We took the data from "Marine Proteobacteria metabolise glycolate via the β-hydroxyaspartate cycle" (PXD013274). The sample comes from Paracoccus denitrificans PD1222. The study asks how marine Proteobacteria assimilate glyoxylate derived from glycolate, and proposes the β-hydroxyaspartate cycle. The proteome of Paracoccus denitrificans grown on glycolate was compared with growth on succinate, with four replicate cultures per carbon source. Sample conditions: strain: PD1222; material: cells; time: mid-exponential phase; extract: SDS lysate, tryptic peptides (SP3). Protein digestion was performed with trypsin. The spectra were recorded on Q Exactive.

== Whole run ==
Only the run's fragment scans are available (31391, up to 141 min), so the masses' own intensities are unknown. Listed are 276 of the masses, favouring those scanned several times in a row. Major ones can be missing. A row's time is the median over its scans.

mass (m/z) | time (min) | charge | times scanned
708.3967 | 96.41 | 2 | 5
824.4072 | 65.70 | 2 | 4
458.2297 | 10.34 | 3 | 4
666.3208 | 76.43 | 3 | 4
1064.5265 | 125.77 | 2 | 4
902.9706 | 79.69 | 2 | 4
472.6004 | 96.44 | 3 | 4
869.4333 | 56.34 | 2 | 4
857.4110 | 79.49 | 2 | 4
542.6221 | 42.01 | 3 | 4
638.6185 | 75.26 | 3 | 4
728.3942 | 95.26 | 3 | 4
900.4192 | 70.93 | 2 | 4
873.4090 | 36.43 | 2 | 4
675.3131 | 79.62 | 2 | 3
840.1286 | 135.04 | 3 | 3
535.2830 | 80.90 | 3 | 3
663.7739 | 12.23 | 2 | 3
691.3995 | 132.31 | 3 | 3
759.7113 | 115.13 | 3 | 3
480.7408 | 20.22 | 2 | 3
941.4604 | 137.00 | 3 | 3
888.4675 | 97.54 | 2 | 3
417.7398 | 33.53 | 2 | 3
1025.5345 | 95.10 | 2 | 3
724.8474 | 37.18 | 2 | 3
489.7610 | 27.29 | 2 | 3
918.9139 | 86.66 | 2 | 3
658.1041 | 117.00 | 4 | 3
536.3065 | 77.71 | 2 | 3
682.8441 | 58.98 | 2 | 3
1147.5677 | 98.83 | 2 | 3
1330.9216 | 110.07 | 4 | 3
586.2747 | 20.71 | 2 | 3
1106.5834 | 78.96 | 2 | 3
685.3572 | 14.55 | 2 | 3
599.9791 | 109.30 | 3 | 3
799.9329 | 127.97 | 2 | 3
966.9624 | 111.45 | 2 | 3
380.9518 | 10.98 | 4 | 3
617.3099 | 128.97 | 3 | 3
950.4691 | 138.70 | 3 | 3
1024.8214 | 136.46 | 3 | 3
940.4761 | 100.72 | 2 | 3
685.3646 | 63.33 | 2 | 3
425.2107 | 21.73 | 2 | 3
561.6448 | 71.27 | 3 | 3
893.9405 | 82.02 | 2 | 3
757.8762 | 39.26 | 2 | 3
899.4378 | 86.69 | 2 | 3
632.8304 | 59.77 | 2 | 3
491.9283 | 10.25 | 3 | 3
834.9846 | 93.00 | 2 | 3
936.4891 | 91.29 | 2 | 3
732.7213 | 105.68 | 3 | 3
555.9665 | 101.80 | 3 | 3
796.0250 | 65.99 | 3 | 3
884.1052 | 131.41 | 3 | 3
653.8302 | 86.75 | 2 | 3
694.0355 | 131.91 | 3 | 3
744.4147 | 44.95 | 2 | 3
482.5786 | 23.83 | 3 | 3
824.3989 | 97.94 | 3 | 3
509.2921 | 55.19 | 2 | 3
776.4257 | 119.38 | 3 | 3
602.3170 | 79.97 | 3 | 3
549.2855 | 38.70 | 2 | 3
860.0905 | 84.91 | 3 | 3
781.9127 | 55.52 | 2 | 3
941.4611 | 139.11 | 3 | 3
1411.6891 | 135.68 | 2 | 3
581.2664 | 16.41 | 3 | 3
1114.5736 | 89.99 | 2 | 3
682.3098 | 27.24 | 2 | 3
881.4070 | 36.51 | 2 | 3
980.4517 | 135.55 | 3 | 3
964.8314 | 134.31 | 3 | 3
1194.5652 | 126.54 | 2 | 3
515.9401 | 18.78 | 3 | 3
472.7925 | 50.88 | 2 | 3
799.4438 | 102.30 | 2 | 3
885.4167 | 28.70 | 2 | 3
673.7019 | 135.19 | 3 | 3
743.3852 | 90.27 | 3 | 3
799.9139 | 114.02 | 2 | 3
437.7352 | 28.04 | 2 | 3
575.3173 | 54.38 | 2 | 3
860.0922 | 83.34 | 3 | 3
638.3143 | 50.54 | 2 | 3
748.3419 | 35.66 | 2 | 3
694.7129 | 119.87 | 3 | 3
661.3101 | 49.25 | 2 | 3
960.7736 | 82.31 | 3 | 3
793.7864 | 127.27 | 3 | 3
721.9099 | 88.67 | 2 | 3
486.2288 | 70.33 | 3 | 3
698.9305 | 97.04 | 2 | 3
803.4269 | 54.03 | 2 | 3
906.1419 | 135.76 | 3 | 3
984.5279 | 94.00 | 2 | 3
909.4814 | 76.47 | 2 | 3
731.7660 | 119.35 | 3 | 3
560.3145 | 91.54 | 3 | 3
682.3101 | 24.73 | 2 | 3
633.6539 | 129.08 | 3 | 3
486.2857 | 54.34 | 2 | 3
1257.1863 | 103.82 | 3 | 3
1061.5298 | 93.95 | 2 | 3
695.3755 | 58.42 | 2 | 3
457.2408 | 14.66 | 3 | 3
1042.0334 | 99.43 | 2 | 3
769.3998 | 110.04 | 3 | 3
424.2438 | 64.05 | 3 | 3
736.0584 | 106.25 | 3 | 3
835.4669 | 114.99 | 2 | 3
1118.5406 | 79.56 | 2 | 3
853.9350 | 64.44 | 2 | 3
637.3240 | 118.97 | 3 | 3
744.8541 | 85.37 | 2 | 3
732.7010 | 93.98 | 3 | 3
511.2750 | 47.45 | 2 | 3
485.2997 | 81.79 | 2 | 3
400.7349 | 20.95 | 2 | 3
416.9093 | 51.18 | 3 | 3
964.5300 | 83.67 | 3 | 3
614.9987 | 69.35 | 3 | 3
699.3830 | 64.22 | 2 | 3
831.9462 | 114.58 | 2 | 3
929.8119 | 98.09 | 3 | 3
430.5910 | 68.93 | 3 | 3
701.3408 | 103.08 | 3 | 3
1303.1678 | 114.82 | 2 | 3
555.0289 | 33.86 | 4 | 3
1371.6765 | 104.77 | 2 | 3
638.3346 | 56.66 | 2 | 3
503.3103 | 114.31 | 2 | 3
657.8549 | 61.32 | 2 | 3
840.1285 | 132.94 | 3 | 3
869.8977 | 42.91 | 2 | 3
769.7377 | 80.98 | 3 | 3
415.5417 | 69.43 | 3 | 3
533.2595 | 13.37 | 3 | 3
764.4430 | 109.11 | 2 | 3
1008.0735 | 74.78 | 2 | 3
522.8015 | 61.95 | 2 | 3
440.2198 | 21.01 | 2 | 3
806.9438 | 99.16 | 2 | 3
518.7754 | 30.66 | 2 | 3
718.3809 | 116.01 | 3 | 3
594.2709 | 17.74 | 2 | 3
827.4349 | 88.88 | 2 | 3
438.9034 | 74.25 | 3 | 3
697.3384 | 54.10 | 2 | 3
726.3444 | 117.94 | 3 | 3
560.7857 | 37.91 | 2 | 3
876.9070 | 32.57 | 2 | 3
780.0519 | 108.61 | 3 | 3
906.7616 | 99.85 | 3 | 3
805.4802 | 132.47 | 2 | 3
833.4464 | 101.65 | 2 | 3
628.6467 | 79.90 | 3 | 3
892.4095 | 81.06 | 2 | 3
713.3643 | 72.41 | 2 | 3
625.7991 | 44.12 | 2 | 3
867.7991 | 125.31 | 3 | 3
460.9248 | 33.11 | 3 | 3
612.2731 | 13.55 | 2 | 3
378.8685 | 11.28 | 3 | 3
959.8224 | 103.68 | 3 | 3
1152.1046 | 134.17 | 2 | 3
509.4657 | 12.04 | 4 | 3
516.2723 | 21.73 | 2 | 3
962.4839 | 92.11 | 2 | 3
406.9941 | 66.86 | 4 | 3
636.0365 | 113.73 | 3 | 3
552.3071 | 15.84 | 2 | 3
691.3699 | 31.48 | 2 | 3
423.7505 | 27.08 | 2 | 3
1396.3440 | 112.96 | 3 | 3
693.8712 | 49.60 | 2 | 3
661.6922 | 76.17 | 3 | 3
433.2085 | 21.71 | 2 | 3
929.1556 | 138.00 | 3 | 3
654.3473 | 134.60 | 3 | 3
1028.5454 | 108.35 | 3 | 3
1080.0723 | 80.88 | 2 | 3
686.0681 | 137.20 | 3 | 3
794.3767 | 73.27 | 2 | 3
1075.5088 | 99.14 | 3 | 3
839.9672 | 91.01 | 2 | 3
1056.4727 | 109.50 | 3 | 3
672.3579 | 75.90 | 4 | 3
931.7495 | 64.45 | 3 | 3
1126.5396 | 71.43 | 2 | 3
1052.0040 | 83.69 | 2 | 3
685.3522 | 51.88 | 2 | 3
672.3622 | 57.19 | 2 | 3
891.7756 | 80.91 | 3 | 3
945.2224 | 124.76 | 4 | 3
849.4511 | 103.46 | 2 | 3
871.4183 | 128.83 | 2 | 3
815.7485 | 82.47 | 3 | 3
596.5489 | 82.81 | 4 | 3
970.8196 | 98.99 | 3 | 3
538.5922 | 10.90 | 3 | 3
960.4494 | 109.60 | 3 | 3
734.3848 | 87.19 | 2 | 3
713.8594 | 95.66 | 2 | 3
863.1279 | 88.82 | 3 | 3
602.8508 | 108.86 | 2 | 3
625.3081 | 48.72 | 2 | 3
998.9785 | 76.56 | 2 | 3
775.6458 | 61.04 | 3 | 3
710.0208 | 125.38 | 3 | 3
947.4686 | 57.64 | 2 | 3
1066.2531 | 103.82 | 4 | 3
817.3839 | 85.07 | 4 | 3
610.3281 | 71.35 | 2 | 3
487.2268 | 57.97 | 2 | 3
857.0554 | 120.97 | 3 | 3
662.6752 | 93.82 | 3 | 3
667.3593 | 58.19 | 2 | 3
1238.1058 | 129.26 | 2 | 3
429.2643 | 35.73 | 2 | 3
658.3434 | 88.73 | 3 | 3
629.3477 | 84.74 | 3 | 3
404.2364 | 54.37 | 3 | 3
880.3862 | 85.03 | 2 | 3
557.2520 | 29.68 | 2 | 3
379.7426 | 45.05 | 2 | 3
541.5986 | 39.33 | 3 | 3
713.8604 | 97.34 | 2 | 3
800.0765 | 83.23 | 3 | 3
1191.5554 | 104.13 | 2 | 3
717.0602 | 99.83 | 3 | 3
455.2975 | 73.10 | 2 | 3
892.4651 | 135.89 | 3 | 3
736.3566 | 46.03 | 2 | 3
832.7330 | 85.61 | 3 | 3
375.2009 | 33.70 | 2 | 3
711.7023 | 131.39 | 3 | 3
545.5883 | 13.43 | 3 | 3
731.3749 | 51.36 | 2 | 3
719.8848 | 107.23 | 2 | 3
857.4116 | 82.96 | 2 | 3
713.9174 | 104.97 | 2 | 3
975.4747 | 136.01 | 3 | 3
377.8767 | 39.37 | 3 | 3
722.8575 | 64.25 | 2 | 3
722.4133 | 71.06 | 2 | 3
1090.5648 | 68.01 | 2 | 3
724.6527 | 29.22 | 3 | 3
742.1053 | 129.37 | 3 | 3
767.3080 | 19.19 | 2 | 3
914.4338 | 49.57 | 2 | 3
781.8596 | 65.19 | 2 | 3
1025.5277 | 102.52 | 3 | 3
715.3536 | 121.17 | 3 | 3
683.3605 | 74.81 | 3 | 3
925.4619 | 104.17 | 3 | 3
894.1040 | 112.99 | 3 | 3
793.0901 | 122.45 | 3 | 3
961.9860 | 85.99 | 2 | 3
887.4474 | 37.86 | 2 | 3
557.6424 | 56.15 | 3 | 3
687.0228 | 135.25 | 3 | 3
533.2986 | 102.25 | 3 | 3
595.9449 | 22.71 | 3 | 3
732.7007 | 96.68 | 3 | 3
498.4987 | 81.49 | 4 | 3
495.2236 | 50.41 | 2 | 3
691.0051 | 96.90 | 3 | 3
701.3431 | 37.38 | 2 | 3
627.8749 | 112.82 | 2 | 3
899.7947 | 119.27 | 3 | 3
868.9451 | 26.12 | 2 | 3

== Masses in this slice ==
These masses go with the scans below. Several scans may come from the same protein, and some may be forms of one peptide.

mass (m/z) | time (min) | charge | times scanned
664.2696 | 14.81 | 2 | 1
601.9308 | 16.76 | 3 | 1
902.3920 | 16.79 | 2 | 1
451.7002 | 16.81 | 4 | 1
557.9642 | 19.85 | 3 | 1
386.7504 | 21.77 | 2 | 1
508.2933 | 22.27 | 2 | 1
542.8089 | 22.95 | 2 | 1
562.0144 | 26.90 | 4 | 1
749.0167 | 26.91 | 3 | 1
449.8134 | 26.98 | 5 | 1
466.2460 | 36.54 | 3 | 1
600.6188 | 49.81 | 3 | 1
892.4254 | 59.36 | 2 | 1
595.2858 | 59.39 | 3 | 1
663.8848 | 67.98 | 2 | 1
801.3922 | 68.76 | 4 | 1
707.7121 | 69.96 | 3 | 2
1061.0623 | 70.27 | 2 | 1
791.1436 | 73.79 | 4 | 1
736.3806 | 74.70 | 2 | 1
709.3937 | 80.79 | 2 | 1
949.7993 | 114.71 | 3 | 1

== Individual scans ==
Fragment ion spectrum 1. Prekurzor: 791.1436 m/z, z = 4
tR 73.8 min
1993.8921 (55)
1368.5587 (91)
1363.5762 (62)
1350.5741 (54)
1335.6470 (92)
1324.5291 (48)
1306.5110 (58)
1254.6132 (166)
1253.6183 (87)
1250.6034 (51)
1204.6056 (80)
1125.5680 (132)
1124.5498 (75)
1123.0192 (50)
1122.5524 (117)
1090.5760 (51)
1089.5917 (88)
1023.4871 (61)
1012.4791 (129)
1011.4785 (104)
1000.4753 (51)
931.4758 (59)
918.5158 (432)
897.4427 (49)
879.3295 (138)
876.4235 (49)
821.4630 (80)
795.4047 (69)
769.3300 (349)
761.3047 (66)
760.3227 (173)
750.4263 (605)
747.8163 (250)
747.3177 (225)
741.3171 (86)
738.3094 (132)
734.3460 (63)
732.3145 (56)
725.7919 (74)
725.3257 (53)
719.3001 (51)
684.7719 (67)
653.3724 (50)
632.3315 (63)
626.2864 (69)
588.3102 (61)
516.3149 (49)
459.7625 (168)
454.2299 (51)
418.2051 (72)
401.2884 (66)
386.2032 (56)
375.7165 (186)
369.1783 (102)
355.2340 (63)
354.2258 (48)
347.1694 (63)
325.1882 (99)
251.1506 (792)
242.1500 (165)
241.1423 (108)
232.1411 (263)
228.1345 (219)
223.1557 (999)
Peak labels: 223.16 [a2] | 228.13 [internal-VQ] | 251.15 [b2] | 325.19 [internal-PVQ] | 375.72 [y6^2+] | 401.29 [y3] | 454.23 [internal-PVQE] | 459.76 [y8^2+] | 516.31 [y4] | 653.37 [y5] | 750.43 [y6] | 821.46 [y7] | 876.42 [b8] | 918.52 [y8] | 1023.49 [b9] | 1122.55 [b10] | 1204.61 [y11] | 1335.65 [y12]
Possible peptides:
- HIPVQEGDFVQKGDYIMDGNPAPHDILR (confidence 99%)

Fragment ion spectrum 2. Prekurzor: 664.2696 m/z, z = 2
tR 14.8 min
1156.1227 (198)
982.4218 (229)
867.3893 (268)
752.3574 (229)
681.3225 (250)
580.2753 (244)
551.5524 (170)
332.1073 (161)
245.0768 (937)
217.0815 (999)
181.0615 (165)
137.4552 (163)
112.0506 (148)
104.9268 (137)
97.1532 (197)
Peak labels: 217.08 [a2] | 245.08 [b2] | 332.11 [internal-TDD] | 580.28 [y5] | 681.32 [y6] | 752.36 [y7] | 867.39 [y8] | 982.42 [y9]
Possible peptides:
- DETDDATGM[Oxidation]TQK (confidence 99%)

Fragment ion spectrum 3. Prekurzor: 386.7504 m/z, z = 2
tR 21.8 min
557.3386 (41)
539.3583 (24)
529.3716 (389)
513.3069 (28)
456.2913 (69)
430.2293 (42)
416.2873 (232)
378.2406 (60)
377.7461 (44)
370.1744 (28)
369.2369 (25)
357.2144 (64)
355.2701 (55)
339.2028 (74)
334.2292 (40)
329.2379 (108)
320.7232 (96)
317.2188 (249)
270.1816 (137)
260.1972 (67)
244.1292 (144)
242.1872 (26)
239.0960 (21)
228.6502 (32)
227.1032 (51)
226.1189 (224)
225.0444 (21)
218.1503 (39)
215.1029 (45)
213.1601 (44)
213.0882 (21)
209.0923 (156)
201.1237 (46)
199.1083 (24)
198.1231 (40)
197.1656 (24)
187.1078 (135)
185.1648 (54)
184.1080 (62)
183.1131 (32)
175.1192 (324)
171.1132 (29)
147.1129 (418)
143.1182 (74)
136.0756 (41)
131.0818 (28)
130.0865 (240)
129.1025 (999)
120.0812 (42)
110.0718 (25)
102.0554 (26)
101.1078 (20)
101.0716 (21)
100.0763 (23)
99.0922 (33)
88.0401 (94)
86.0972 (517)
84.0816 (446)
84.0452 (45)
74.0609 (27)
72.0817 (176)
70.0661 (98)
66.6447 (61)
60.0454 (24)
Peak labels: 72.08 [V immonium] | 84.08 [K-NH3 immonium] | 86.10 [L/I immonium] | 88.04 [a1] | 101.11 [K immonium] | 129.10 [y1-H2O] | 130.09 [y1-NH3] | 143.12 [internal-GL-CO] | 147.11 [y1] | 171.11 [internal-GL] | 185.16 [internal-LV-CO] | 213.16 [internal-LV] | 226.12 [b2-H2O] | 227.10 [b2-NH3] | 242.19 [y2-H2O] | 244.13 [b2] | 260.20 [y2] | 270.18 [internal-LVG] | 317.22 [y3] | 320.72 [y6-NH3^2+] | 329.24 [y6^2+] | 339.20 [b3-H2O] | 357.21 [b3] | 377.75 [parent-H2O^2+] | 378.24 [parent-NH3^2+] | 416.29 [y4] | 513.31 [b5] | 529.37 [y5]
Possible peptides:
- DKLVGLK (confidence 99%)

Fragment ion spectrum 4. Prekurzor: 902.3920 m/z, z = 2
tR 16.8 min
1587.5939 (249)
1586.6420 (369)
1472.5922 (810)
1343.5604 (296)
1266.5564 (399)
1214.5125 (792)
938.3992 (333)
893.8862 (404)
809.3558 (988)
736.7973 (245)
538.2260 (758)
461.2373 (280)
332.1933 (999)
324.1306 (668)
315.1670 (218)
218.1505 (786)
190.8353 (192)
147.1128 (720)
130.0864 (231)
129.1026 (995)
Peak labels: 129.10 [y1-H2O] | 130.09 [y1-NH3] | 147.11 [y1] | 218.15 [y2] | 315.17 [y3-NH3] | 324.13 [b3] | 332.19 [y3] | 461.24 [y4] | 538.23 [b5] | 736.80 [b12^2+] | 809.36 [b7] | 893.89 [parent-NH3^2+] | 938.40 [b8] | 1214.51 [b10] | 1266.56 [y10] | 1343.56 [b11] | 1472.59 [b12] | 1586.64 [b13]
Possible peptides:
- GEHVDRDEFEEENAK (confidence 99%)

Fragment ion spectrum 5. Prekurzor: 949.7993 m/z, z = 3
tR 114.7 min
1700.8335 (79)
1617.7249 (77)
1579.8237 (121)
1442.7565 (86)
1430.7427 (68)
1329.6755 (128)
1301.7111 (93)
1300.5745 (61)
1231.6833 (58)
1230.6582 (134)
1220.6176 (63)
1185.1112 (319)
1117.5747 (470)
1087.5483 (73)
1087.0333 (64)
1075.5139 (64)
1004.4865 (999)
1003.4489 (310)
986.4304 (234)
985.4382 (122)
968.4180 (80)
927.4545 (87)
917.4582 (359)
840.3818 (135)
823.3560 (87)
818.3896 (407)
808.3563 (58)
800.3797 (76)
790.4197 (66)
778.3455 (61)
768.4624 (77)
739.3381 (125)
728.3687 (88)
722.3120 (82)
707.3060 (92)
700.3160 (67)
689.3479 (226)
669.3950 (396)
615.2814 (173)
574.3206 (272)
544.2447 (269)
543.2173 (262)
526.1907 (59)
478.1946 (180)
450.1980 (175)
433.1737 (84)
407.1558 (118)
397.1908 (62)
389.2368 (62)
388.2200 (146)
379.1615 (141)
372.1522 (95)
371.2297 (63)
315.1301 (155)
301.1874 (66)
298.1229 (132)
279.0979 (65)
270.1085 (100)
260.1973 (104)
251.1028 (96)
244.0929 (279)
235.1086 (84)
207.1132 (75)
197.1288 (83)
Peak labels: 197.13 [internal-PV] | 244.09 [b2] | 260.20 [y2] | 315.13 [internal-EQG] | 371.23 [y3-H2O] | 372.15 [b3] | 389.24 [y3] | 526.19 [b5-NH3] | 543.22 [b5] | 544.24 [internal-PMSVE] | 574.32 [y5] | 615.28 [internal-PMSVEA] | 689.35 [y6] | 722.31 [b7-NH3] | 739.34 [b7] | 800.38 [y7-H2O] | 818.39 [y7] | 823.36 [b8-NH3] | 840.38 [b8] | 917.46 [y8] | 985.44 [b9-H2O] | 986.43 [b9-NH3] | 1003.45 [b9] | 1004.49 [y9] | 1117.57 [y10] | 1230.66 [y11] | 1300.57 [b12-H2O] | 1430.74 [y13] | 1617.72 [b15]
Possible peptides:
- NEQGNPVTYPMSVEAILSVEDGQEIK (confidence 99%)
Probable co-eluting peptide: GADYAPVYTDTLHLDMSDIVPAISGPK, 3+, precursor 949.47. Ions: 301.19 [y3] | 388.22 [y4] | 407.16 [b4] | 478.19 [b5] | 669.40 [y7] | 768.46 [y8] | 1329.68 [y13] | 1442.76 [y14] | 1579.82 [y15]

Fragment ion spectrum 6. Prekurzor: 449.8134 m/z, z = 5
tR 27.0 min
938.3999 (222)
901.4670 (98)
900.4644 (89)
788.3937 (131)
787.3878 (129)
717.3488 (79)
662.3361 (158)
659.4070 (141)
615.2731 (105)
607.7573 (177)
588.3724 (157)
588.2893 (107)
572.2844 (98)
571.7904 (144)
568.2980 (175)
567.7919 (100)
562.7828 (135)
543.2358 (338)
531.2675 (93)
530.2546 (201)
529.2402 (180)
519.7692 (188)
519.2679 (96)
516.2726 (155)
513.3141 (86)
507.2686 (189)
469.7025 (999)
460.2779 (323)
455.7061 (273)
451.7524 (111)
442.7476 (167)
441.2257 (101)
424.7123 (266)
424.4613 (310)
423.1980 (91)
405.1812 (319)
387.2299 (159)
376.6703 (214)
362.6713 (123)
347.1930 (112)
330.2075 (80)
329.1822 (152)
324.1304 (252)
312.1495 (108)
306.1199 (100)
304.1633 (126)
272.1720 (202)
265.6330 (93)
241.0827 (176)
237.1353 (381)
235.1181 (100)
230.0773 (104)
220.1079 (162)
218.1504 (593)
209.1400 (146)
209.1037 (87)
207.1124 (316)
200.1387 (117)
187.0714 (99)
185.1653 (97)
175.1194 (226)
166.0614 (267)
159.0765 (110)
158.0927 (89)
Against scan 4, the neutral mass is about 441.26 Da heavier. Recurring here: that scan's b3, b8 and y2. Shifted by that mass: scan 4's y1 to 588.37 (y5 here).
Peak labels: 159.08 [a2] | 187.07 [b2] | 200.14 [y2-H2O] | 209.14 [internal-HV-CO] | 218.15 [y2] | 237.14 [internal-HV] | 306.12 [b3-H2O] | 324.13 [b3] | 329.18 [y3-H2O] | 330.21 [y6^2+] | 347.19 [y3] | 387.23 [y7^2+] | 405.18 [b7^2+] | 423.20 [b4] | 442.75 [y8-H2O^2+] | 451.75 [y8^2+] | 460.28 [y4] | 469.70 [b8^2+] | 507.27 [y9-H2O^2+] | 516.27 [y9^2+] | 543.24 [b9^2+] | 571.79 [y10-H2O^2+] | 572.28 [y10-NH3^2+] | 588.37 [y5] | 607.76 [b10^2+] | 659.41 [y6] | 938.40 [b8]
Possible peptides:
- GEHVDRDEFEEENAKIEAK (confidence 99%)

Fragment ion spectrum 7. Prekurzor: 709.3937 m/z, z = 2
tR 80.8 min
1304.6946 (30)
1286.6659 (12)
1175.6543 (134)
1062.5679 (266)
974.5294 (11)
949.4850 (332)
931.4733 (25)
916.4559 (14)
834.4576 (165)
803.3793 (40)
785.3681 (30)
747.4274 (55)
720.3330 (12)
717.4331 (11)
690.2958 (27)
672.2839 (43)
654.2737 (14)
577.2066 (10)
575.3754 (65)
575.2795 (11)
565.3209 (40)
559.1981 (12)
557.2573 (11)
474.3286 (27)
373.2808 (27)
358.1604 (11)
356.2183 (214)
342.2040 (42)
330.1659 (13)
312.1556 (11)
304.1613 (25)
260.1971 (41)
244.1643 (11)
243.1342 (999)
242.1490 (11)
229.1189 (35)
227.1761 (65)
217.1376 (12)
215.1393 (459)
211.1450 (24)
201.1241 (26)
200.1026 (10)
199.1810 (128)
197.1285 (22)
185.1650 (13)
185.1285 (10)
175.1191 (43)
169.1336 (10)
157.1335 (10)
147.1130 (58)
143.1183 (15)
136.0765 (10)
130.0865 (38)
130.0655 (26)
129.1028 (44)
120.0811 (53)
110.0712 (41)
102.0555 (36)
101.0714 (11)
Peak labels: 102.06 [E immonium] | 129.10 [y1-H2O] | 130.09 [y1-NH3] | 147.11 [y1] | 199.18 [internal-IL-CO] | 201.12 [internal-LD-CO] | 215.14 [a2] | 227.18 [internal-IL] | 229.12 [internal-LD] | 243.13 [b2] | 260.20 [y2] | 342.20 [internal-ILD] | 356.22 [b3] | 373.28 [y3] | 474.33 [y4] | 575.38 [y5] | 747.43 [y7] | 834.46 [y8] | 931.47 [y9-H2O] | 949.49 [y9] | 1062.57 [y10] | 1175.65 [y11] | 1304.69 [y12]
Possible peptides:
- IEILDSGDTTLLK (confidence 99%)

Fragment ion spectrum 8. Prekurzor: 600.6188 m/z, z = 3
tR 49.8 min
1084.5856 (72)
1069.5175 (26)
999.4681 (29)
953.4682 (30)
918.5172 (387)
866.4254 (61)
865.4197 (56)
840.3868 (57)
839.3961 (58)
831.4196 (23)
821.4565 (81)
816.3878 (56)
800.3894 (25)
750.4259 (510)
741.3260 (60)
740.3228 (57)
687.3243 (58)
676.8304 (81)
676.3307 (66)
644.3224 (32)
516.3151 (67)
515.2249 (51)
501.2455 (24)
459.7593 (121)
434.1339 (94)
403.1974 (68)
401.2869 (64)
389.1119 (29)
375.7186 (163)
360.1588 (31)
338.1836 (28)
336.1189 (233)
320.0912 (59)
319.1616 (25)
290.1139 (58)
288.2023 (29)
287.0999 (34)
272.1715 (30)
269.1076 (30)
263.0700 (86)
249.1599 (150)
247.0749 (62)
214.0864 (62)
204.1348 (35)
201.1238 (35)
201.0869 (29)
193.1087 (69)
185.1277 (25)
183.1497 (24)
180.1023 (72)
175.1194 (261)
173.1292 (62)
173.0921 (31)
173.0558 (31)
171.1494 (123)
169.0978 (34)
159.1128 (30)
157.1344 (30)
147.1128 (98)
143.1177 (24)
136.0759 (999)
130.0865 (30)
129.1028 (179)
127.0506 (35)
Compared with scan 1, this peptide measures about 1361.71 Da lighter. Recurring here: that scan's y3, y4, y6, y6^2+, y7, y8 and y8^2+.
Peak labels: 136.08 [Y immonium] | 169.10 [internal-PA] | 173.06 [b2] | 175.12 [y1] | 263.07 [internal-M[Oxidation]D] | 287.10 [internal-DGN] | 288.20 [y2] | 320.09 [internal-M[Oxidation]DG] | 336.12 [b3] | 375.72 [y6^2+] | 401.29 [y3] | 434.13 [internal-M[Oxidation]DGN] | 459.76 [y8^2+] | 516.32 [y4] | 644.32 [y12-CH4SO^2+] | 676.33 [y12^2+] | 676.83 [y12^2+ isotope] | 750.43 [y6] | 821.46 [y7] | 918.52 [y8]
Possible peptides:
- GDYIM[Oxidation]DGNPAPHDILR (confidence 99%)

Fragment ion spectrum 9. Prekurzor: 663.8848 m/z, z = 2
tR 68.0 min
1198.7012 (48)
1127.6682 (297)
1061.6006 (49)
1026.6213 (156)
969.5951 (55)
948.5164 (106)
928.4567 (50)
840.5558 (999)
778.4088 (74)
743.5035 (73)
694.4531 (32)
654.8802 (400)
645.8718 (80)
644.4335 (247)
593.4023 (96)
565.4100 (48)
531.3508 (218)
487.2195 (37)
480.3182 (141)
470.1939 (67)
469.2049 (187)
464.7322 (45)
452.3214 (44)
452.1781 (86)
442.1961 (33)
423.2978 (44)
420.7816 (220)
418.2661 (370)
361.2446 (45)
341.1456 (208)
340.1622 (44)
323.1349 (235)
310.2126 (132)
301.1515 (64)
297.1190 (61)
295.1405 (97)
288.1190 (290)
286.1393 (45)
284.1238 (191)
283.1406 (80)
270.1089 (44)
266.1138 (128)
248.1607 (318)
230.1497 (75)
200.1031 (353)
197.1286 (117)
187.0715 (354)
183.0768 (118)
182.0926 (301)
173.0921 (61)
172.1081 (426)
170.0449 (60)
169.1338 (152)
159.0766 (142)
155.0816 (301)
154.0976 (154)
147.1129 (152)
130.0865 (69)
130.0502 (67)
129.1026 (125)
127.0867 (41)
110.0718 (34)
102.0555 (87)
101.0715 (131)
Peak labels: 101.07 [a1] | 102.06 [E immonium] | 129.10 [y1-H2O] | 130.09 [y1-NH3] | 147.11 [y1] | 155.08 [internal-AT-H2O] | 159.08 [internal-TG] | 169.13 [internal-PV-CO] | 172.11 [a2] | 173.09 [internal-AT] | 182.09 [b2-H2O] | 183.08 [b2-NH3] | 187.07 [internal-GE] | 197.13 [internal-PV] | 200.10 [b2] | 230.15 [y2-H2O] | 248.16 [y2] | 270.11 [internal-TGE-H2O] | 283.14 [b3-H2O] | 284.12 [b3-NH3] | 288.12 [internal-TGE] | 301.15 [b3] | 310.21 [internal-PVL] | 340.16 [b4-H2O] | 341.15 [b4-NH3] | 361.24 [y3] | 418.27 [y4] | 420.78 [y8^2+] | 423.30 [internal-PVLL] | 469.20 [b5-H2O] | 480.32 [internal-PVLLG] | 487.22 [b5] | 531.35 [y5] | 593.40 [internal-PVLLGI] | 644.43 [y6] | 654.88 [parent-H2O^2+] | 743.50 [y7] | 778.41 [b8-H2O] | 840.56 [y8] | 948.52 [b10-H2O] | 969.60 [y9] | 1026.62 [y10] | 1061.60 [b11-H2O] | 1127.67 [y11] | 1198.70 [y12]
Possible peptides:
- QATGEPVLLGITK (confidence 99%)

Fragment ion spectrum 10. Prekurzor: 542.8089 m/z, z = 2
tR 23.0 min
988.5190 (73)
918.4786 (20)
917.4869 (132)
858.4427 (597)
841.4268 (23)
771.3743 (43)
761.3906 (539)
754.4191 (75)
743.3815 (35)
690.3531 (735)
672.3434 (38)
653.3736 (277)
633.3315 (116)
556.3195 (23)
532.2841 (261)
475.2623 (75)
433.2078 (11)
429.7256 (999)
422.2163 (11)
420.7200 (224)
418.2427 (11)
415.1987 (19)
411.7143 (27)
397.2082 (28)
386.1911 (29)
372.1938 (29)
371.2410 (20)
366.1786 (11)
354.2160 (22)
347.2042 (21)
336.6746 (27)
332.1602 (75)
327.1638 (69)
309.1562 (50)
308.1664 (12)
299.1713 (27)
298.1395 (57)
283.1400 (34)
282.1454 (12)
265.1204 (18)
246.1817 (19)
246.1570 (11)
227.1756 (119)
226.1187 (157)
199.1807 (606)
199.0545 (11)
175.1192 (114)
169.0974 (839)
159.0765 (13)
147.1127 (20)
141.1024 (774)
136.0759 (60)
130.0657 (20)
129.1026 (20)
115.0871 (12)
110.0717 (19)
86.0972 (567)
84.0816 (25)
Peak labels: 86.10 [L/I immonium] | 141.10 [internal-PA-CO] | 159.08 [internal-GT] | 169.10 [internal-PA] | 175.12 [y1] | 199.18 [a2] | 226.12 [internal-PAG] | 227.18 [b2] | 246.16 [y2] | 308.17 [y7-H2O^2+] | 327.16 [internal-PAGT] | 336.67 [y8-H2O^2+] | 347.20 [y3] | 372.19 [y9-H2O^2+] | 418.24 [y4] | 420.72 [y10-H2O^2+] | 429.73 [y10^2+] | 475.26 [y5] | 532.28 [y6] | 633.33 [y7] | 672.34 [y8-H2O] | 690.35 [y8] | 743.38 [y9-H2O] | 761.39 [y9] | 858.44 [y10]
Possible peptides:
- LIPAGTGGATAR (confidence 99%)

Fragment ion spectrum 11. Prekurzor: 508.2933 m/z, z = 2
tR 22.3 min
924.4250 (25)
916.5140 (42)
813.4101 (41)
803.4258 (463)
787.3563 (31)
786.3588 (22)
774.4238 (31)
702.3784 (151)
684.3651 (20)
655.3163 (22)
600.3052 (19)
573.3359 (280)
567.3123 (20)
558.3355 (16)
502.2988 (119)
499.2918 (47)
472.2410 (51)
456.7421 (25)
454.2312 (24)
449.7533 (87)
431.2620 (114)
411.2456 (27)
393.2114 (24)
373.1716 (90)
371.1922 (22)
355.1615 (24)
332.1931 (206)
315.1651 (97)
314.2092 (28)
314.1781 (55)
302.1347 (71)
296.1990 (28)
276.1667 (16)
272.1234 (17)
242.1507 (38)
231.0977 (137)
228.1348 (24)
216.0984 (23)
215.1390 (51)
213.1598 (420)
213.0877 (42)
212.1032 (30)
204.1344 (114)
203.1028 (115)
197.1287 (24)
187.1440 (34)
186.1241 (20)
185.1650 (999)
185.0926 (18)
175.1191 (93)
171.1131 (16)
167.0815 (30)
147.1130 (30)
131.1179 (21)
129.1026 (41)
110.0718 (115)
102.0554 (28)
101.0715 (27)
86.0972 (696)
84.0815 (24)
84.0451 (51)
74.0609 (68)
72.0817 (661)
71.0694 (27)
Peak labels: 72.08 [V immonium] | 74.06 [T immonium] | 84.05 [E-H2O immonium] | 84.08 [K-NH3 immonium] | 86.10 [L/I immonium] | 101.07 [Q immonium] | 102.06 [E immonium] | 129.10 [y1-H2O] | 147.11 [y1] | 171.11 [internal-AV] | 185.17 [a2] | 186.12 [y2-H2O] | 187.14 [internal-LT-CO] | 197.13 [internal-LT-H2O] | 203.10 [internal-TE-CO] | 204.13 [y2] | 213.09 [internal-TE-H2O] | 213.16 [b2] | 215.14 [internal-LT] | 228.13 [internal-VQ] | 231.10 [internal-TE] | 242.15 [internal-AAV] | 272.12 [internal-EAA] | 296.20 [b3-H2O] | 302.13 [internal-TEA] | 314.21 [b3] | 315.17 [y3-NH3] | 332.19 [y3] | 371.19 [internal-EAAV] | 373.17 [internal-TEAA] | 393.21 [y8-H2O^2+] | 431.26 [y4] | 449.75 [y9-H2O^2+] | 499.29 [parent-H2O^2+] | 502.30 [y5] | 567.31 [b6-H2O] | 573.34 [y6] | 684.37 [y7-H2O] | 702.38 [y7] | 803.43 [y8] | 916.51 [y9]
Possible peptides:
- VLTEAAVQGK (confidence 99%)

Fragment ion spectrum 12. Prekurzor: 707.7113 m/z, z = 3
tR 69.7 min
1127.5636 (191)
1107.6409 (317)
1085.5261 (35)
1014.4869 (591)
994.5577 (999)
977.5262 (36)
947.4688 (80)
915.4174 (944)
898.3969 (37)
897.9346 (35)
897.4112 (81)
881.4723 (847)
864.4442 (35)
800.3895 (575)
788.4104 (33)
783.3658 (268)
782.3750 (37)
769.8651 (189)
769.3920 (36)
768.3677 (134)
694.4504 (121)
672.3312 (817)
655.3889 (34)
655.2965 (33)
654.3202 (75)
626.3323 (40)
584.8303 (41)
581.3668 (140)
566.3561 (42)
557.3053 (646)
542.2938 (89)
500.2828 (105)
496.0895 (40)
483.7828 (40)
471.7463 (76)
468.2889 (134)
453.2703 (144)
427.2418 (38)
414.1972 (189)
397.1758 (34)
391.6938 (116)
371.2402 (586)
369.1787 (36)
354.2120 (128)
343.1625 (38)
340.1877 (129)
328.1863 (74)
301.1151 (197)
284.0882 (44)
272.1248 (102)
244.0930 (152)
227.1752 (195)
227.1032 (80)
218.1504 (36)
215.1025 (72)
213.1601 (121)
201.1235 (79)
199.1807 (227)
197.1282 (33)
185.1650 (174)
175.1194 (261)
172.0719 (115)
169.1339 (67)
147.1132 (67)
Peak labels: 169.13 [internal-PV-CO] | 172.07 [b2] | 175.12 [y1] | 185.17 [internal-IV-CO] | 197.13 [internal-PV] | 199.18 [internal-II-CO] | 213.16 [internal-IV] | 215.10 [internal-VD] | 227.10 [internal-PE] | 227.18 [internal-II] | 244.09 [internal-NE] | 284.09 [b3-NH3] | 301.12 [b3] | 328.19 [internal-IVD] | 340.19 [internal-PEI] | 343.16 [internal-VDQ] | 354.21 [y3-NH3] | 371.24 [y3] | 391.69 [y7-H2O^2+] | 397.18 [b4-NH3] | 414.20 [b4] | 453.27 [internal-PEII] | 500.28 [y4] | 542.29 [b5] | 557.31 [y5] | 566.36 [internal-PEIII] | 654.32 [y6-H2O] | 672.33 [y6] | 782.38 [y7-H2O] | 783.37 [y7-NH3] | 800.39 [y7] | 864.44 [b8-NH3] | 881.47 [b8] | 897.41 [y8-H2O] | 898.40 [y8-NH3] | 915.42 [y8] | 977.53 [b9-NH3] | 994.56 [b9] | 1014.49 [y9] | 1107.64 [b10] | 1127.56 [y10]
Possible peptides:
- GNELKPEIIIVDQDGEPVR (confidence 99%)

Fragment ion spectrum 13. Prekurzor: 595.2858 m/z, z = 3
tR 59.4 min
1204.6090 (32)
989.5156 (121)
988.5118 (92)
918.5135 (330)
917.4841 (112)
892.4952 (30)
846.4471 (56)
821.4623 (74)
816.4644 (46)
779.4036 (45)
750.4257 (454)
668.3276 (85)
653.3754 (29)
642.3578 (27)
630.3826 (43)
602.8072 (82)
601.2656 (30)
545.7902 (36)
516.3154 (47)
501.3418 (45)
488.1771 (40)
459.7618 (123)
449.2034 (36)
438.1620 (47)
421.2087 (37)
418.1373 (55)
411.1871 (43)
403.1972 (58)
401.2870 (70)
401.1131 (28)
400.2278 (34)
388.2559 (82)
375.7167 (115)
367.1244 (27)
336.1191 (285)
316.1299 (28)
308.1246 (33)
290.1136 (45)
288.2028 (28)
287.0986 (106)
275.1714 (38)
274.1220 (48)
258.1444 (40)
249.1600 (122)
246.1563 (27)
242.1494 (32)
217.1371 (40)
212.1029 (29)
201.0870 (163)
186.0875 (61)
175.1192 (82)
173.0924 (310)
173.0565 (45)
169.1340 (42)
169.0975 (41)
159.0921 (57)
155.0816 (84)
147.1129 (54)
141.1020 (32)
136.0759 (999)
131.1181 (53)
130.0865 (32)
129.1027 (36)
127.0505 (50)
Relative to scan 8, the neutral mass is about 16.00 Da lighter. Shared peaks include that scan's y2, y3, y4, y6, y6^2+, y7, y8 and y8^2+. Shifted by that mass, divided by the ion's charge: scan 8's y12^2+ to 668.33.
Peak labels: 136.08 [Y immonium] | 141.10 [internal-PA-CO] | 169.10 [internal-PA] | 173.06 [b2] | 175.12 [y1] | 212.10 [internal-NP] | 287.10 [internal-DGN] | 288.20 [y2] | 308.12 [a3] | 336.12 [b3] | 375.72 [y6^2+] | 401.29 [y3] | 418.14 [internal-MDGN] | 421.21 [a4] | 449.20 [b4] | 459.76 [y8^2+] | 516.32 [y4] | 602.81 [y11^2+] | 653.38 [y5] | 668.33 [y12^2+] | 750.43 [y6] | 821.46 [y7] | 918.51 [y8] | 1204.61 [y11]
Possible peptides:
- GDYIMDGNPAPHDILR (confidence 99%)
Probable co-eluting peptide: AEGDWEILQK, 2+, precursor 594.80. Ions: 147.11 [y1] | 201.09 [b2] | 275.17 [y2] | 388.26 [y3] | 501.34 [y4] | 630.38 [y5] | 816.46 [y6] | 988.51 [y8]

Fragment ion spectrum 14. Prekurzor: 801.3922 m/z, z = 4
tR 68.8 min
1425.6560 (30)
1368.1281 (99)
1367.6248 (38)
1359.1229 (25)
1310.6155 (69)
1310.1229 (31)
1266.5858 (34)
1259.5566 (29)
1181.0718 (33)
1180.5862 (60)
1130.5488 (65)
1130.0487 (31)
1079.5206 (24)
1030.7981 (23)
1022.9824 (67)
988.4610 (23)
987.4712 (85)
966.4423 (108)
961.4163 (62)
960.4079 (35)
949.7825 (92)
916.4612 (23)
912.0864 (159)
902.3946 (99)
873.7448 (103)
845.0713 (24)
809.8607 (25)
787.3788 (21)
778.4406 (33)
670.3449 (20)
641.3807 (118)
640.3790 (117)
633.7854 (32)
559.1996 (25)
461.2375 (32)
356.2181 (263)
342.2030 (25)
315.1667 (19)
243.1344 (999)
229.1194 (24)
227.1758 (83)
Peak labels: 227.18 [internal-IL] | 229.12 [internal-LD] | 243.13 [b2] | 315.17 [y3-NH3] | 342.20 [internal-ILD] | 356.22 [b3] | 461.24 [y4] | 633.79 [y10^2+] | 787.38 [y20^3+] | 873.74 [y23^3+] | 902.39 [y15^2+] | 912.09 [y24^3+] | 949.78 [y25^3+] | 966.44 [y16^2+] | 987.47 [y26^3+] | 1022.98 [y17^2+] | 1079.52 [y18^2+] | 1130.05 [y19^2+] | 1130.55 [y19^2+ isotope] | 1266.59 [y22^2+] | 1310.12 [y23^2+] | 1310.62 [y23^2+ isotope] | 1359.12 [y24-NH3^2+] | 1367.62 [y24^2+] | 1368.13 [y24^2+ isotope]
Possible peptides:
- IEILDSGDTTLLKGEHVDRDEFEEENAK (confidence 90%)

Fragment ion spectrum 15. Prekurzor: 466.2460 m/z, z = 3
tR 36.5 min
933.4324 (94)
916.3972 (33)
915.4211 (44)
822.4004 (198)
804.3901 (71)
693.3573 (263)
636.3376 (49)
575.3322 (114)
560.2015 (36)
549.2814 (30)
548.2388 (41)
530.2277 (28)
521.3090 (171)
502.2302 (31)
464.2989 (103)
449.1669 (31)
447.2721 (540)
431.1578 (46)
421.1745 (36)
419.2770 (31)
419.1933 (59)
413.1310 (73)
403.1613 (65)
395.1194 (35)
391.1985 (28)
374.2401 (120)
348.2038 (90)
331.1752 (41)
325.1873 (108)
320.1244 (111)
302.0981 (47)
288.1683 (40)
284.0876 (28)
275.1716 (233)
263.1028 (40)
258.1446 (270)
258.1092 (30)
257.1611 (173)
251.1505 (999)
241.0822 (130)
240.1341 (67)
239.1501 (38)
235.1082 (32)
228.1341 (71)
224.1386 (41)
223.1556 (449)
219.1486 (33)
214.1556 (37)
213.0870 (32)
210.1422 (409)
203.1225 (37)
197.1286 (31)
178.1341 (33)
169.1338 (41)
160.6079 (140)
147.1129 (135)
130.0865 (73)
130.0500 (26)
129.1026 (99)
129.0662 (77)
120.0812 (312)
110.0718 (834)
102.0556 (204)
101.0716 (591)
Peak labels: 101.07 [Q immonium] | 102.06 [E immonium] | 110.07 [H immonium] | 120.08 [F immonium] | 129.10 [y1-H2O] | 130.09 [y1-NH3] | 147.11 [y1] | 169.13 [internal-PV-CO] | 197.13 [internal-PV] | 223.16 [a2] | 224.14 [b4^2+] | 228.13 [internal-VQ] | 235.11 [internal-DF-CO] | 251.15 [b2] | 257.16 [y2-H2O] | 258.11 [internal-QE] | 258.14 [y2-NH3] | 263.10 [internal-DF] | 275.17 [y2] | 284.09 [internal-EGD-H2O] | 288.17 [b5^2+] | 302.10 [internal-EGD] | 320.12 [internal-GDF] | 325.19 [internal-PVQ] | 348.20 [b3] | 374.24 [y3] | 419.19 [internal-GDFV] | 419.28 [a4] | 447.27 [b4] | 449.17 [internal-EGDF] | 521.31 [y4] | 575.33 [b5] | 636.34 [y5] | 693.36 [y6] | 804.39 [y7-H2O] | 822.40 [y7] | 933.43 [y8-NH3]
Possible peptides:
- HIPVQEGDFVQK (confidence 99%)

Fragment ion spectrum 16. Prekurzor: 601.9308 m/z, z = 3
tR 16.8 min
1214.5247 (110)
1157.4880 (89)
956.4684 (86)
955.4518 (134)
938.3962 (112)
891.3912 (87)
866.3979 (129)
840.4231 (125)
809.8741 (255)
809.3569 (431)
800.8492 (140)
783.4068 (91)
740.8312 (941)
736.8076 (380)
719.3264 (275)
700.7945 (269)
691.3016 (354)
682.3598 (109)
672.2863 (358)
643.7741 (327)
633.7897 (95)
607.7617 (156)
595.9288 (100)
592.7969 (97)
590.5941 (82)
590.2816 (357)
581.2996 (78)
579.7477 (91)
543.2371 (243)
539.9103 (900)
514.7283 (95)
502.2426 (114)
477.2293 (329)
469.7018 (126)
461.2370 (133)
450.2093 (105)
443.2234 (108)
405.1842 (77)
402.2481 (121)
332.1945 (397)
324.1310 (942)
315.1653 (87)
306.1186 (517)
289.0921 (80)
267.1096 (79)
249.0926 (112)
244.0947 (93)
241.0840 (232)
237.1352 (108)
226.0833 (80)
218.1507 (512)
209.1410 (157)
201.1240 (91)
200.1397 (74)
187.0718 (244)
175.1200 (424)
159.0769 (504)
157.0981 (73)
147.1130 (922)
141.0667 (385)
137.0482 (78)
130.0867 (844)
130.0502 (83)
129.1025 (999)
The same neutral mass as scan 4, in a different charge state and at about the same time. The peaks in common include that scan's b7, b8, b10, b12^2+, y1, y2, y3 and y4.
Peak labels: 129.10 [y1-H2O] | 130.09 [y1-NH3] | 147.11 [y1] | 159.08 [a2] | 187.07 [b2] | 200.14 [y2-H2O] | 201.12 [y2-NH3] | 209.14 [internal-HV-CO] | 218.15 [y2] | 226.08 [internal-EN-H2O] | 237.14 [internal-HV] | 244.09 [internal-EN] | 267.11 [internal-EH] | 306.12 [b3-H2O] | 315.17 [y3-NH3] | 324.13 [b3] | 332.19 [y3] | 405.18 [b7^2+] | 443.22 [y4-H2O] | 461.24 [y4] | 469.70 [b8^2+] | 539.91 [y13^3+] | 543.24 [b9^2+] | 590.28 [y5] | 595.93 [parent-H2O^3+] | 607.76 [b10^2+] | 633.79 [y10^2+] | 672.29 [b11^2+] | 691.30 [y11^2+] | 719.33 [y6] | 736.81 [b12^2+] | 740.83 [y12^2+] | 800.85 [y13-NH3^2+] | 809.36 [b7] | 866.40 [y7] | 938.40 [b8] | 1214.52 [b10]
Possible peptides:
- GEHVDRDEFEEENAK (confidence 99%)

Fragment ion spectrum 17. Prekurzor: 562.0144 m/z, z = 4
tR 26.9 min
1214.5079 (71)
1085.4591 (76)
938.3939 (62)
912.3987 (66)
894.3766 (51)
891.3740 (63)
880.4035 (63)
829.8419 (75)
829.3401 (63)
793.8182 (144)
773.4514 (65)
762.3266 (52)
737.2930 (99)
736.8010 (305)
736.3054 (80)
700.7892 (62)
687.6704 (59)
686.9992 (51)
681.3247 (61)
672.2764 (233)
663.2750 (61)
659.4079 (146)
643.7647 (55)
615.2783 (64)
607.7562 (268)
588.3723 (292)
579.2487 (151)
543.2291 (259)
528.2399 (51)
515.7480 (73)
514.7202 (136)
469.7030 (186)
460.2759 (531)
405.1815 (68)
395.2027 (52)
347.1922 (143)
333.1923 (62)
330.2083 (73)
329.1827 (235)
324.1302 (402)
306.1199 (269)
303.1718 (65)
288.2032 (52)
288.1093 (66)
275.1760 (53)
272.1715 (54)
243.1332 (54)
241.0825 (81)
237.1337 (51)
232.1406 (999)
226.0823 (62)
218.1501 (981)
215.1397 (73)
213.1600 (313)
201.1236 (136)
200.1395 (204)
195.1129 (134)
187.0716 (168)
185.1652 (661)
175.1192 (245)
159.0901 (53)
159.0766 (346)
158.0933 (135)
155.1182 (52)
Same neutral mass as scan 6, at another charge and at about the same time. The peaks in common include that scan's b8^2+, b10^2+, y2, y3, y4, y5, y6 and y6^2+.
Peak labels: 159.08 [a2] | 187.07 [b2] | 200.14 [y2-H2O] | 201.12 [y2-NH3] | 215.14 [internal-IE-CO] | 218.15 [y2] | 237.13 [internal-HV] | 243.13 [internal-IE] | 306.12 [b3-H2O] | 324.13 [b3] | 329.18 [y3-H2O] | 330.21 [y6^2+] | 347.19 [y3] | 405.18 [b7^2+] | 460.28 [y4] | 469.70 [b8^2+] | 588.37 [y5] | 607.76 [b10^2+] | 659.41 [y6] | 663.28 [b11-H2O^2+] | 672.28 [b11^2+] | 687.00 [y17^3+] | 736.80 [b12^2+] | 773.45 [y7] | 793.82 [b13^2+] | 829.34 [b14^2+] | 829.84 [b14^2+ isotope] | 938.39 [b8] | 1085.46 [b9] | 1214.51 [b10]
Possible peptides:
- GEHVDRDEFEEENAKIEAK (confidence 99%)

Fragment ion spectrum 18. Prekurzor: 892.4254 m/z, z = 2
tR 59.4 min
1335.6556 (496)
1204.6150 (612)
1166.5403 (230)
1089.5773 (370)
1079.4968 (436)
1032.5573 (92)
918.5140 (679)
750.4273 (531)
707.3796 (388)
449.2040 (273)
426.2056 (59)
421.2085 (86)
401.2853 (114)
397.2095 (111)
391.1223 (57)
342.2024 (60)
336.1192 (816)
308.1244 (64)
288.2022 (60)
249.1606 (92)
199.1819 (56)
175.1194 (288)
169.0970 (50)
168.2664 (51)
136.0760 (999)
The same neutral mass as scan 13, at another charge and at about the same time. The peaks in common include scan 13's b3, b4, y1, y2, y3, y6, y8 and y11.
Peak labels: 136.08 [Y immonium] | 169.10 [internal-PA] | 175.12 [y1] | 288.20 [y2] | 308.12 [a3] | 336.12 [b3] | 342.20 [internal-DIL] | 401.29 [y3] | 421.21 [a4] | 449.20 [b4] | 750.43 [y6] | 918.51 [y8] | 1032.56 [y9] | 1089.58 [y10] | 1204.62 [y11] | 1335.66 [y12]
Possible peptides:
- GDYIMDGNPAPHDILR (confidence 99%)

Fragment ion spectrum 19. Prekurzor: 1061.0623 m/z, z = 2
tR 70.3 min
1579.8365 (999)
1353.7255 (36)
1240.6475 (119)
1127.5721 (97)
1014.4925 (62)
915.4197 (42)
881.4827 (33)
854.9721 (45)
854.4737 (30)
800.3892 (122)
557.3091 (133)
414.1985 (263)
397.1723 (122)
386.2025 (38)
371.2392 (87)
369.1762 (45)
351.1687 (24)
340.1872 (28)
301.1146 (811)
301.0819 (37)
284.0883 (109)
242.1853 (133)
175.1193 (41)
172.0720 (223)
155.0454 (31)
Same neutral mass as scan 12, at another charge. Shared peaks include that scan's b8, y1, y3, y5, y7, y8, y9 and y10.
Peak labels: 155.05 [b2-NH3] | 172.07 [b2] | 175.12 [y1] | 242.19 [internal-LK] | 284.09 [b3-NH3] | 301.11 [b3] | 340.19 [internal-PEI] | 371.24 [y3] | 386.20 [a4] | 397.17 [b4-NH3] | 414.20 [b4] | 557.31 [y5] | 800.39 [y7] | 854.47 [y15^2+] | 854.97 [y15^2+ isotope] | 881.48 [b8] | 915.42 [y8] | 1014.49 [y9] | 1127.57 [y10] | 1240.65 [y11] | 1353.73 [y12] | 1579.84 [y14]
Possible peptides:
- GNELKPEIIIVDQDGEPVR (confidence 99%)

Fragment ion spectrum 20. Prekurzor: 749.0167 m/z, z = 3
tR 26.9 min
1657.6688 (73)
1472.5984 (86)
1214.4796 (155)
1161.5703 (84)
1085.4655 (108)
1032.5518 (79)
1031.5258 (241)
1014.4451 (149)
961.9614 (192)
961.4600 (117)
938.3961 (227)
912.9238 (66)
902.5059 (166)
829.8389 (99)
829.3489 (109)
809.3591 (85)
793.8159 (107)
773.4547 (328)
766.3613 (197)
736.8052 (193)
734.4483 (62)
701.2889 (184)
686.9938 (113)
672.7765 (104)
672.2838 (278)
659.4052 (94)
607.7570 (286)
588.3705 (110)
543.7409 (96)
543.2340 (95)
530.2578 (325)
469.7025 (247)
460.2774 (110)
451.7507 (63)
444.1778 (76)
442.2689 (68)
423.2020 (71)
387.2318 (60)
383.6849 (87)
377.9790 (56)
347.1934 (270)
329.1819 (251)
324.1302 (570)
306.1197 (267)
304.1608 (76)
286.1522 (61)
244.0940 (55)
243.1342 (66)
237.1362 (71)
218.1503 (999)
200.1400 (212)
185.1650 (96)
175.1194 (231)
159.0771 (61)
The same neutral mass as scan 17, in a different charge state and at about the same time. The peaks in common include that scan's b14^2+, y2, y3, y4, y5, y6, y7 and y17^3+.
Peak labels: 159.08 [a2] | 200.14 [y2-H2O] | 218.15 [y2] | 237.14 [internal-HV] | 243.13 [internal-IE] | 244.09 [internal-EN] | 306.12 [b3-H2O] | 324.13 [b3] | 329.18 [y3-H2O] | 347.19 [y3] | 387.23 [y7^2+] | 423.20 [b4] | 442.27 [y4-H2O] | 451.75 [y8^2+] | 460.28 [y4] | 469.70 [b8^2+] | 543.23 [b9^2+] | 543.74 [b9^2+ isotope] | 588.37 [y5] | 607.76 [b10^2+] | 659.41 [y6] | 672.28 [b11^2+] | 686.99 [y17^3+] | 736.81 [b12^2+] | 773.45 [y7] | 793.82 [b13^2+] | 809.36 [b7] | 829.35 [b14^2+] | 902.51 [y8] | 938.40 [b8] | 961.46 [y16^2+] | 961.96 [y16^2+ isotope] | 1014.45 [b17^2+] | 1031.53 [y9] | 1085.47 [b9] | 1472.60 [b12] | 1657.67 [b14]
Possible peptides:
- GEHVDRDEFEEENAKIEAK (confidence 99%)

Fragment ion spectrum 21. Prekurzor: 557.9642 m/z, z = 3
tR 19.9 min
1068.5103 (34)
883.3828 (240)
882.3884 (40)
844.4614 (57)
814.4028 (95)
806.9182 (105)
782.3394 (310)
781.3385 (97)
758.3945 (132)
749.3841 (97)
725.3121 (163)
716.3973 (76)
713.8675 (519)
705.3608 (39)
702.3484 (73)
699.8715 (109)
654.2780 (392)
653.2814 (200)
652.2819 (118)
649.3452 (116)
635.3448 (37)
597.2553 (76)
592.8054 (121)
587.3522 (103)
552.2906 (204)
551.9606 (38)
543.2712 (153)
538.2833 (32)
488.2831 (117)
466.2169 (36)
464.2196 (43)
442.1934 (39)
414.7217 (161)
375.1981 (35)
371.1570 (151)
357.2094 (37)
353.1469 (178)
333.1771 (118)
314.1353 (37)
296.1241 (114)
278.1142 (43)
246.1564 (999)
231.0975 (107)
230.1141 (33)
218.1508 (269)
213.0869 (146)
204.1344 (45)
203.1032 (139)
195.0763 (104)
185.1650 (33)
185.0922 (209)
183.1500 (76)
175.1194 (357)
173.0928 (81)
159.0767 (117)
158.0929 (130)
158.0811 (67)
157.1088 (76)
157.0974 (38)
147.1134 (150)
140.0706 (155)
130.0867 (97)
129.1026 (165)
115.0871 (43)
Peak labels: 157.11 [y1-H2O] | 158.09 [y1-NH3] | 173.09 [internal-AT] | 175.12 [y1] | 246.16 [y2] | 357.21 [b6^2+] | 375.20 [y3] | 414.72 [b7^2+] | 488.28 [y4] | 543.27 [b9^2+] | 551.96 [parent-H2O^3+] | 552.29 [parent-NH3^3+] | 587.35 [y5] | 592.81 [b10^2+] | 649.35 [b11^2+] | 705.36 [b12-NH3^2+] | 713.87 [b12^2+] | 716.40 [y6] | 749.38 [b13^2+] | 758.39 [y13^2+] | 844.46 [y7] | 1068.51 [b9-NH3]
Possible peptides:
- RIATDRDQEVIEAR (confidence 99%)

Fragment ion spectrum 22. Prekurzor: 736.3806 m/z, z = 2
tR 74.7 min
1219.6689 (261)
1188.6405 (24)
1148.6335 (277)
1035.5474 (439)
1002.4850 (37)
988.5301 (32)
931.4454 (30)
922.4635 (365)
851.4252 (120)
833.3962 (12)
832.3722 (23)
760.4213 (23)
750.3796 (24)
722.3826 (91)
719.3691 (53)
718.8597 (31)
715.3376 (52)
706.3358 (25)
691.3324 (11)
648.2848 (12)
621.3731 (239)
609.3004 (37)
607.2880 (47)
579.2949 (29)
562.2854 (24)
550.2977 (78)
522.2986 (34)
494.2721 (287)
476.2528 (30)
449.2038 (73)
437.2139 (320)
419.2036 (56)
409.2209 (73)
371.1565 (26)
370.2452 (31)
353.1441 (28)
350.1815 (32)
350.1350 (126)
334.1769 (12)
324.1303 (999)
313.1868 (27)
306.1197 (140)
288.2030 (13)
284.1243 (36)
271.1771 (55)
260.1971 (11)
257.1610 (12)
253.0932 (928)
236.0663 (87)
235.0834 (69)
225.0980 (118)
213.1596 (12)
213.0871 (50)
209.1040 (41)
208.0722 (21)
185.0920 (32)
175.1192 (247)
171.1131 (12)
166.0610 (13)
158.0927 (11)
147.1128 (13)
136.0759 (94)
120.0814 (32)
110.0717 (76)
Peak labels: 110.07 [H immonium] | 136.08 [Y immonium] | 158.09 [y1-NH3] | 175.12 [y1] | 209.10 [internal-HA] | 225.10 [a2] | 235.08 [b2-H2O] | 253.09 [b2] | 257.16 [y2-NH3] | 306.12 [b3-H2O] | 324.13 [b3] | 409.22 [a4] | 419.20 [b4-H2O] | 437.21 [b4] | 449.20 [internal-IDGY] | 494.27 [y4] | 550.30 [b5] | 609.30 [y5] | 722.38 [y6] | 750.38 [b7] | 851.43 [y7] | 922.46 [y8] | 1035.55 [y9] | 1148.63 [y10] | 1219.67 [y11]
Possible peptides:
- DHAIIAEIDGYVR (confidence 99%)

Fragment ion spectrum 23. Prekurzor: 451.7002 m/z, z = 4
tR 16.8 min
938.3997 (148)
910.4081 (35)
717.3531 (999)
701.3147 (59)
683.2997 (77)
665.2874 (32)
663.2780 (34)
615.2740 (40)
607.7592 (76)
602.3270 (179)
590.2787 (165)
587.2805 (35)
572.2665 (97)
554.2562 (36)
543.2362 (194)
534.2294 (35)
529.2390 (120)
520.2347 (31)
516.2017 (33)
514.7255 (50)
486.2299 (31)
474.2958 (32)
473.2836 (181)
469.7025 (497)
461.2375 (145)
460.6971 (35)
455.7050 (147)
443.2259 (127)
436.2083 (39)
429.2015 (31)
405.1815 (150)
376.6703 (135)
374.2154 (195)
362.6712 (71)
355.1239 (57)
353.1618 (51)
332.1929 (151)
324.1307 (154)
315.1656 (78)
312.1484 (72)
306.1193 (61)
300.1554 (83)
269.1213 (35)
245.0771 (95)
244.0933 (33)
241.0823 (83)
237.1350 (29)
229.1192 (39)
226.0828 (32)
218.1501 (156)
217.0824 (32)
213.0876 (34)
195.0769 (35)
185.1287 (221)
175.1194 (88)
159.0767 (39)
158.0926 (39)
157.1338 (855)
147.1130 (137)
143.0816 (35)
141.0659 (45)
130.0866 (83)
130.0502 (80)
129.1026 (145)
Same neutral mass as scan 16, in a different charge state and at about the same time. The peaks in common include that scan's b8^2+, b9^2+, b10^2+, y1, y2, y3, y4 and y5.
Peak labels: 129.10 [y1-H2O] | 130.09 [y1-NH3] | 147.11 [y1] | 159.08 [a2] | 218.15 [y2] | 306.12 [b3-H2O] | 315.17 [y3-NH3] | 324.13 [b3] | 332.19 [y3] | 405.18 [b7^2+] | 443.23 [y4-H2O] | 460.70 [b8-H2O^2+] | 461.24 [y4] | 469.70 [b8^2+] | 486.23 [internal-VDRD] | 516.20 [internal-DRDE] | 534.23 [b9-H2O^2+] | 543.24 [b9^2+] | 572.27 [y5-H2O] | 590.28 [y5] | 607.76 [b10^2+] | 663.28 [b11-H2O^2+] | 701.31 [y6-H2O] | 910.41 [a8] | 938.40 [b8]
Possible peptides:
- GEHVDRDEFEEENAK (confidence 99%)
Probable co-eluting peptide: AIDEVAQR, 2+, precursor 451.24. Ions: 175.12 [y1] | 185.13 [b2] | 300.16 [b3] | 374.22 [y3] | 429.20 [b4] | 473.28 [y4] | 602.33 [y5] | 717.35 [y6]

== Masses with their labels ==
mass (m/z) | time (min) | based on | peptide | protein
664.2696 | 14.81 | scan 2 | DETDDATGM[Oxidation]TQK | rpoC
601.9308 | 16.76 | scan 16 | GEHVDRDEFEEENAK | rpoC
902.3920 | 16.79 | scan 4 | GEHVDRDEFEEENAK | rpoC
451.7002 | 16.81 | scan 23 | GEHVDRDEFEEENAK | rpoC
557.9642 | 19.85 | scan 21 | RIATDRDQEVIEAR | rpoC
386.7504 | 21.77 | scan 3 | DKLVGLK | rpoC
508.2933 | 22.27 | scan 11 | VLTEAAVQGK | rpoC
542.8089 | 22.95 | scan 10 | LIPAGTGGATAR | rpoC
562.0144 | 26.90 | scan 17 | GEHVDRDEFEEENAKIEAK | rpoC
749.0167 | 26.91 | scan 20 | GEHVDRDEFEEENAKIEAK | rpoC
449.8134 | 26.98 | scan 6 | GEHVDRDEFEEENAKIEAK | rpoC
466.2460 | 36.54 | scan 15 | HIPVQEGDFVQK | rpoC
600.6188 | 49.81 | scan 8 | GDYIM[Oxidation]DGNPAPHDILR | rpoC
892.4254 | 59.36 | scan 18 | GDYIMDGNPAPHDILR | rpoC
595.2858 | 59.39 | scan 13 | GDYIMDGNPAPHDILR | rpoC
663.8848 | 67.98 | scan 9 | QATGEPVLLGITK | rpoC
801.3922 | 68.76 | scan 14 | IEILDSGDTTLLKGEHVDRDEFEEENAK | rpoC
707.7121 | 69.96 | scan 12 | GNELKPEIIIVDQDGEPVR | rpoC
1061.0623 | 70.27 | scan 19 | GNELKPEIIIVDQDGEPVR | rpoC
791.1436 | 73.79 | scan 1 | HIPVQEGDFVQKGDYIMDGNPAPHDILR | rpoC
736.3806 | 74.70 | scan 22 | DHAIIAEIDGYVR | rpoC
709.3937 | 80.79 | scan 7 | IEILDSGDTTLLK | rpoC
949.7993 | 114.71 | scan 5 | NEQGNPVTYPMSVEAILSVEDGQEIK | rpoC

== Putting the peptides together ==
- Scans 1, 2, 3, 4, 5, 6, 7, 8, 9, 10, 11, 12, 13, 14, 15, 16, 17, 18, 19, 20, 21, 22 and 23: 16 peptides of DNA-directed RNA polymerase subunit beta' (rpoC, A1B017). These scans cover residues 1044-1055, 1066-1110, 1146-1158, 1190-1217, 1259-1290, 1294-1306, 1326-1335, 1337-1343, 1351-1362 and 1365-1378 of its 1402 residues.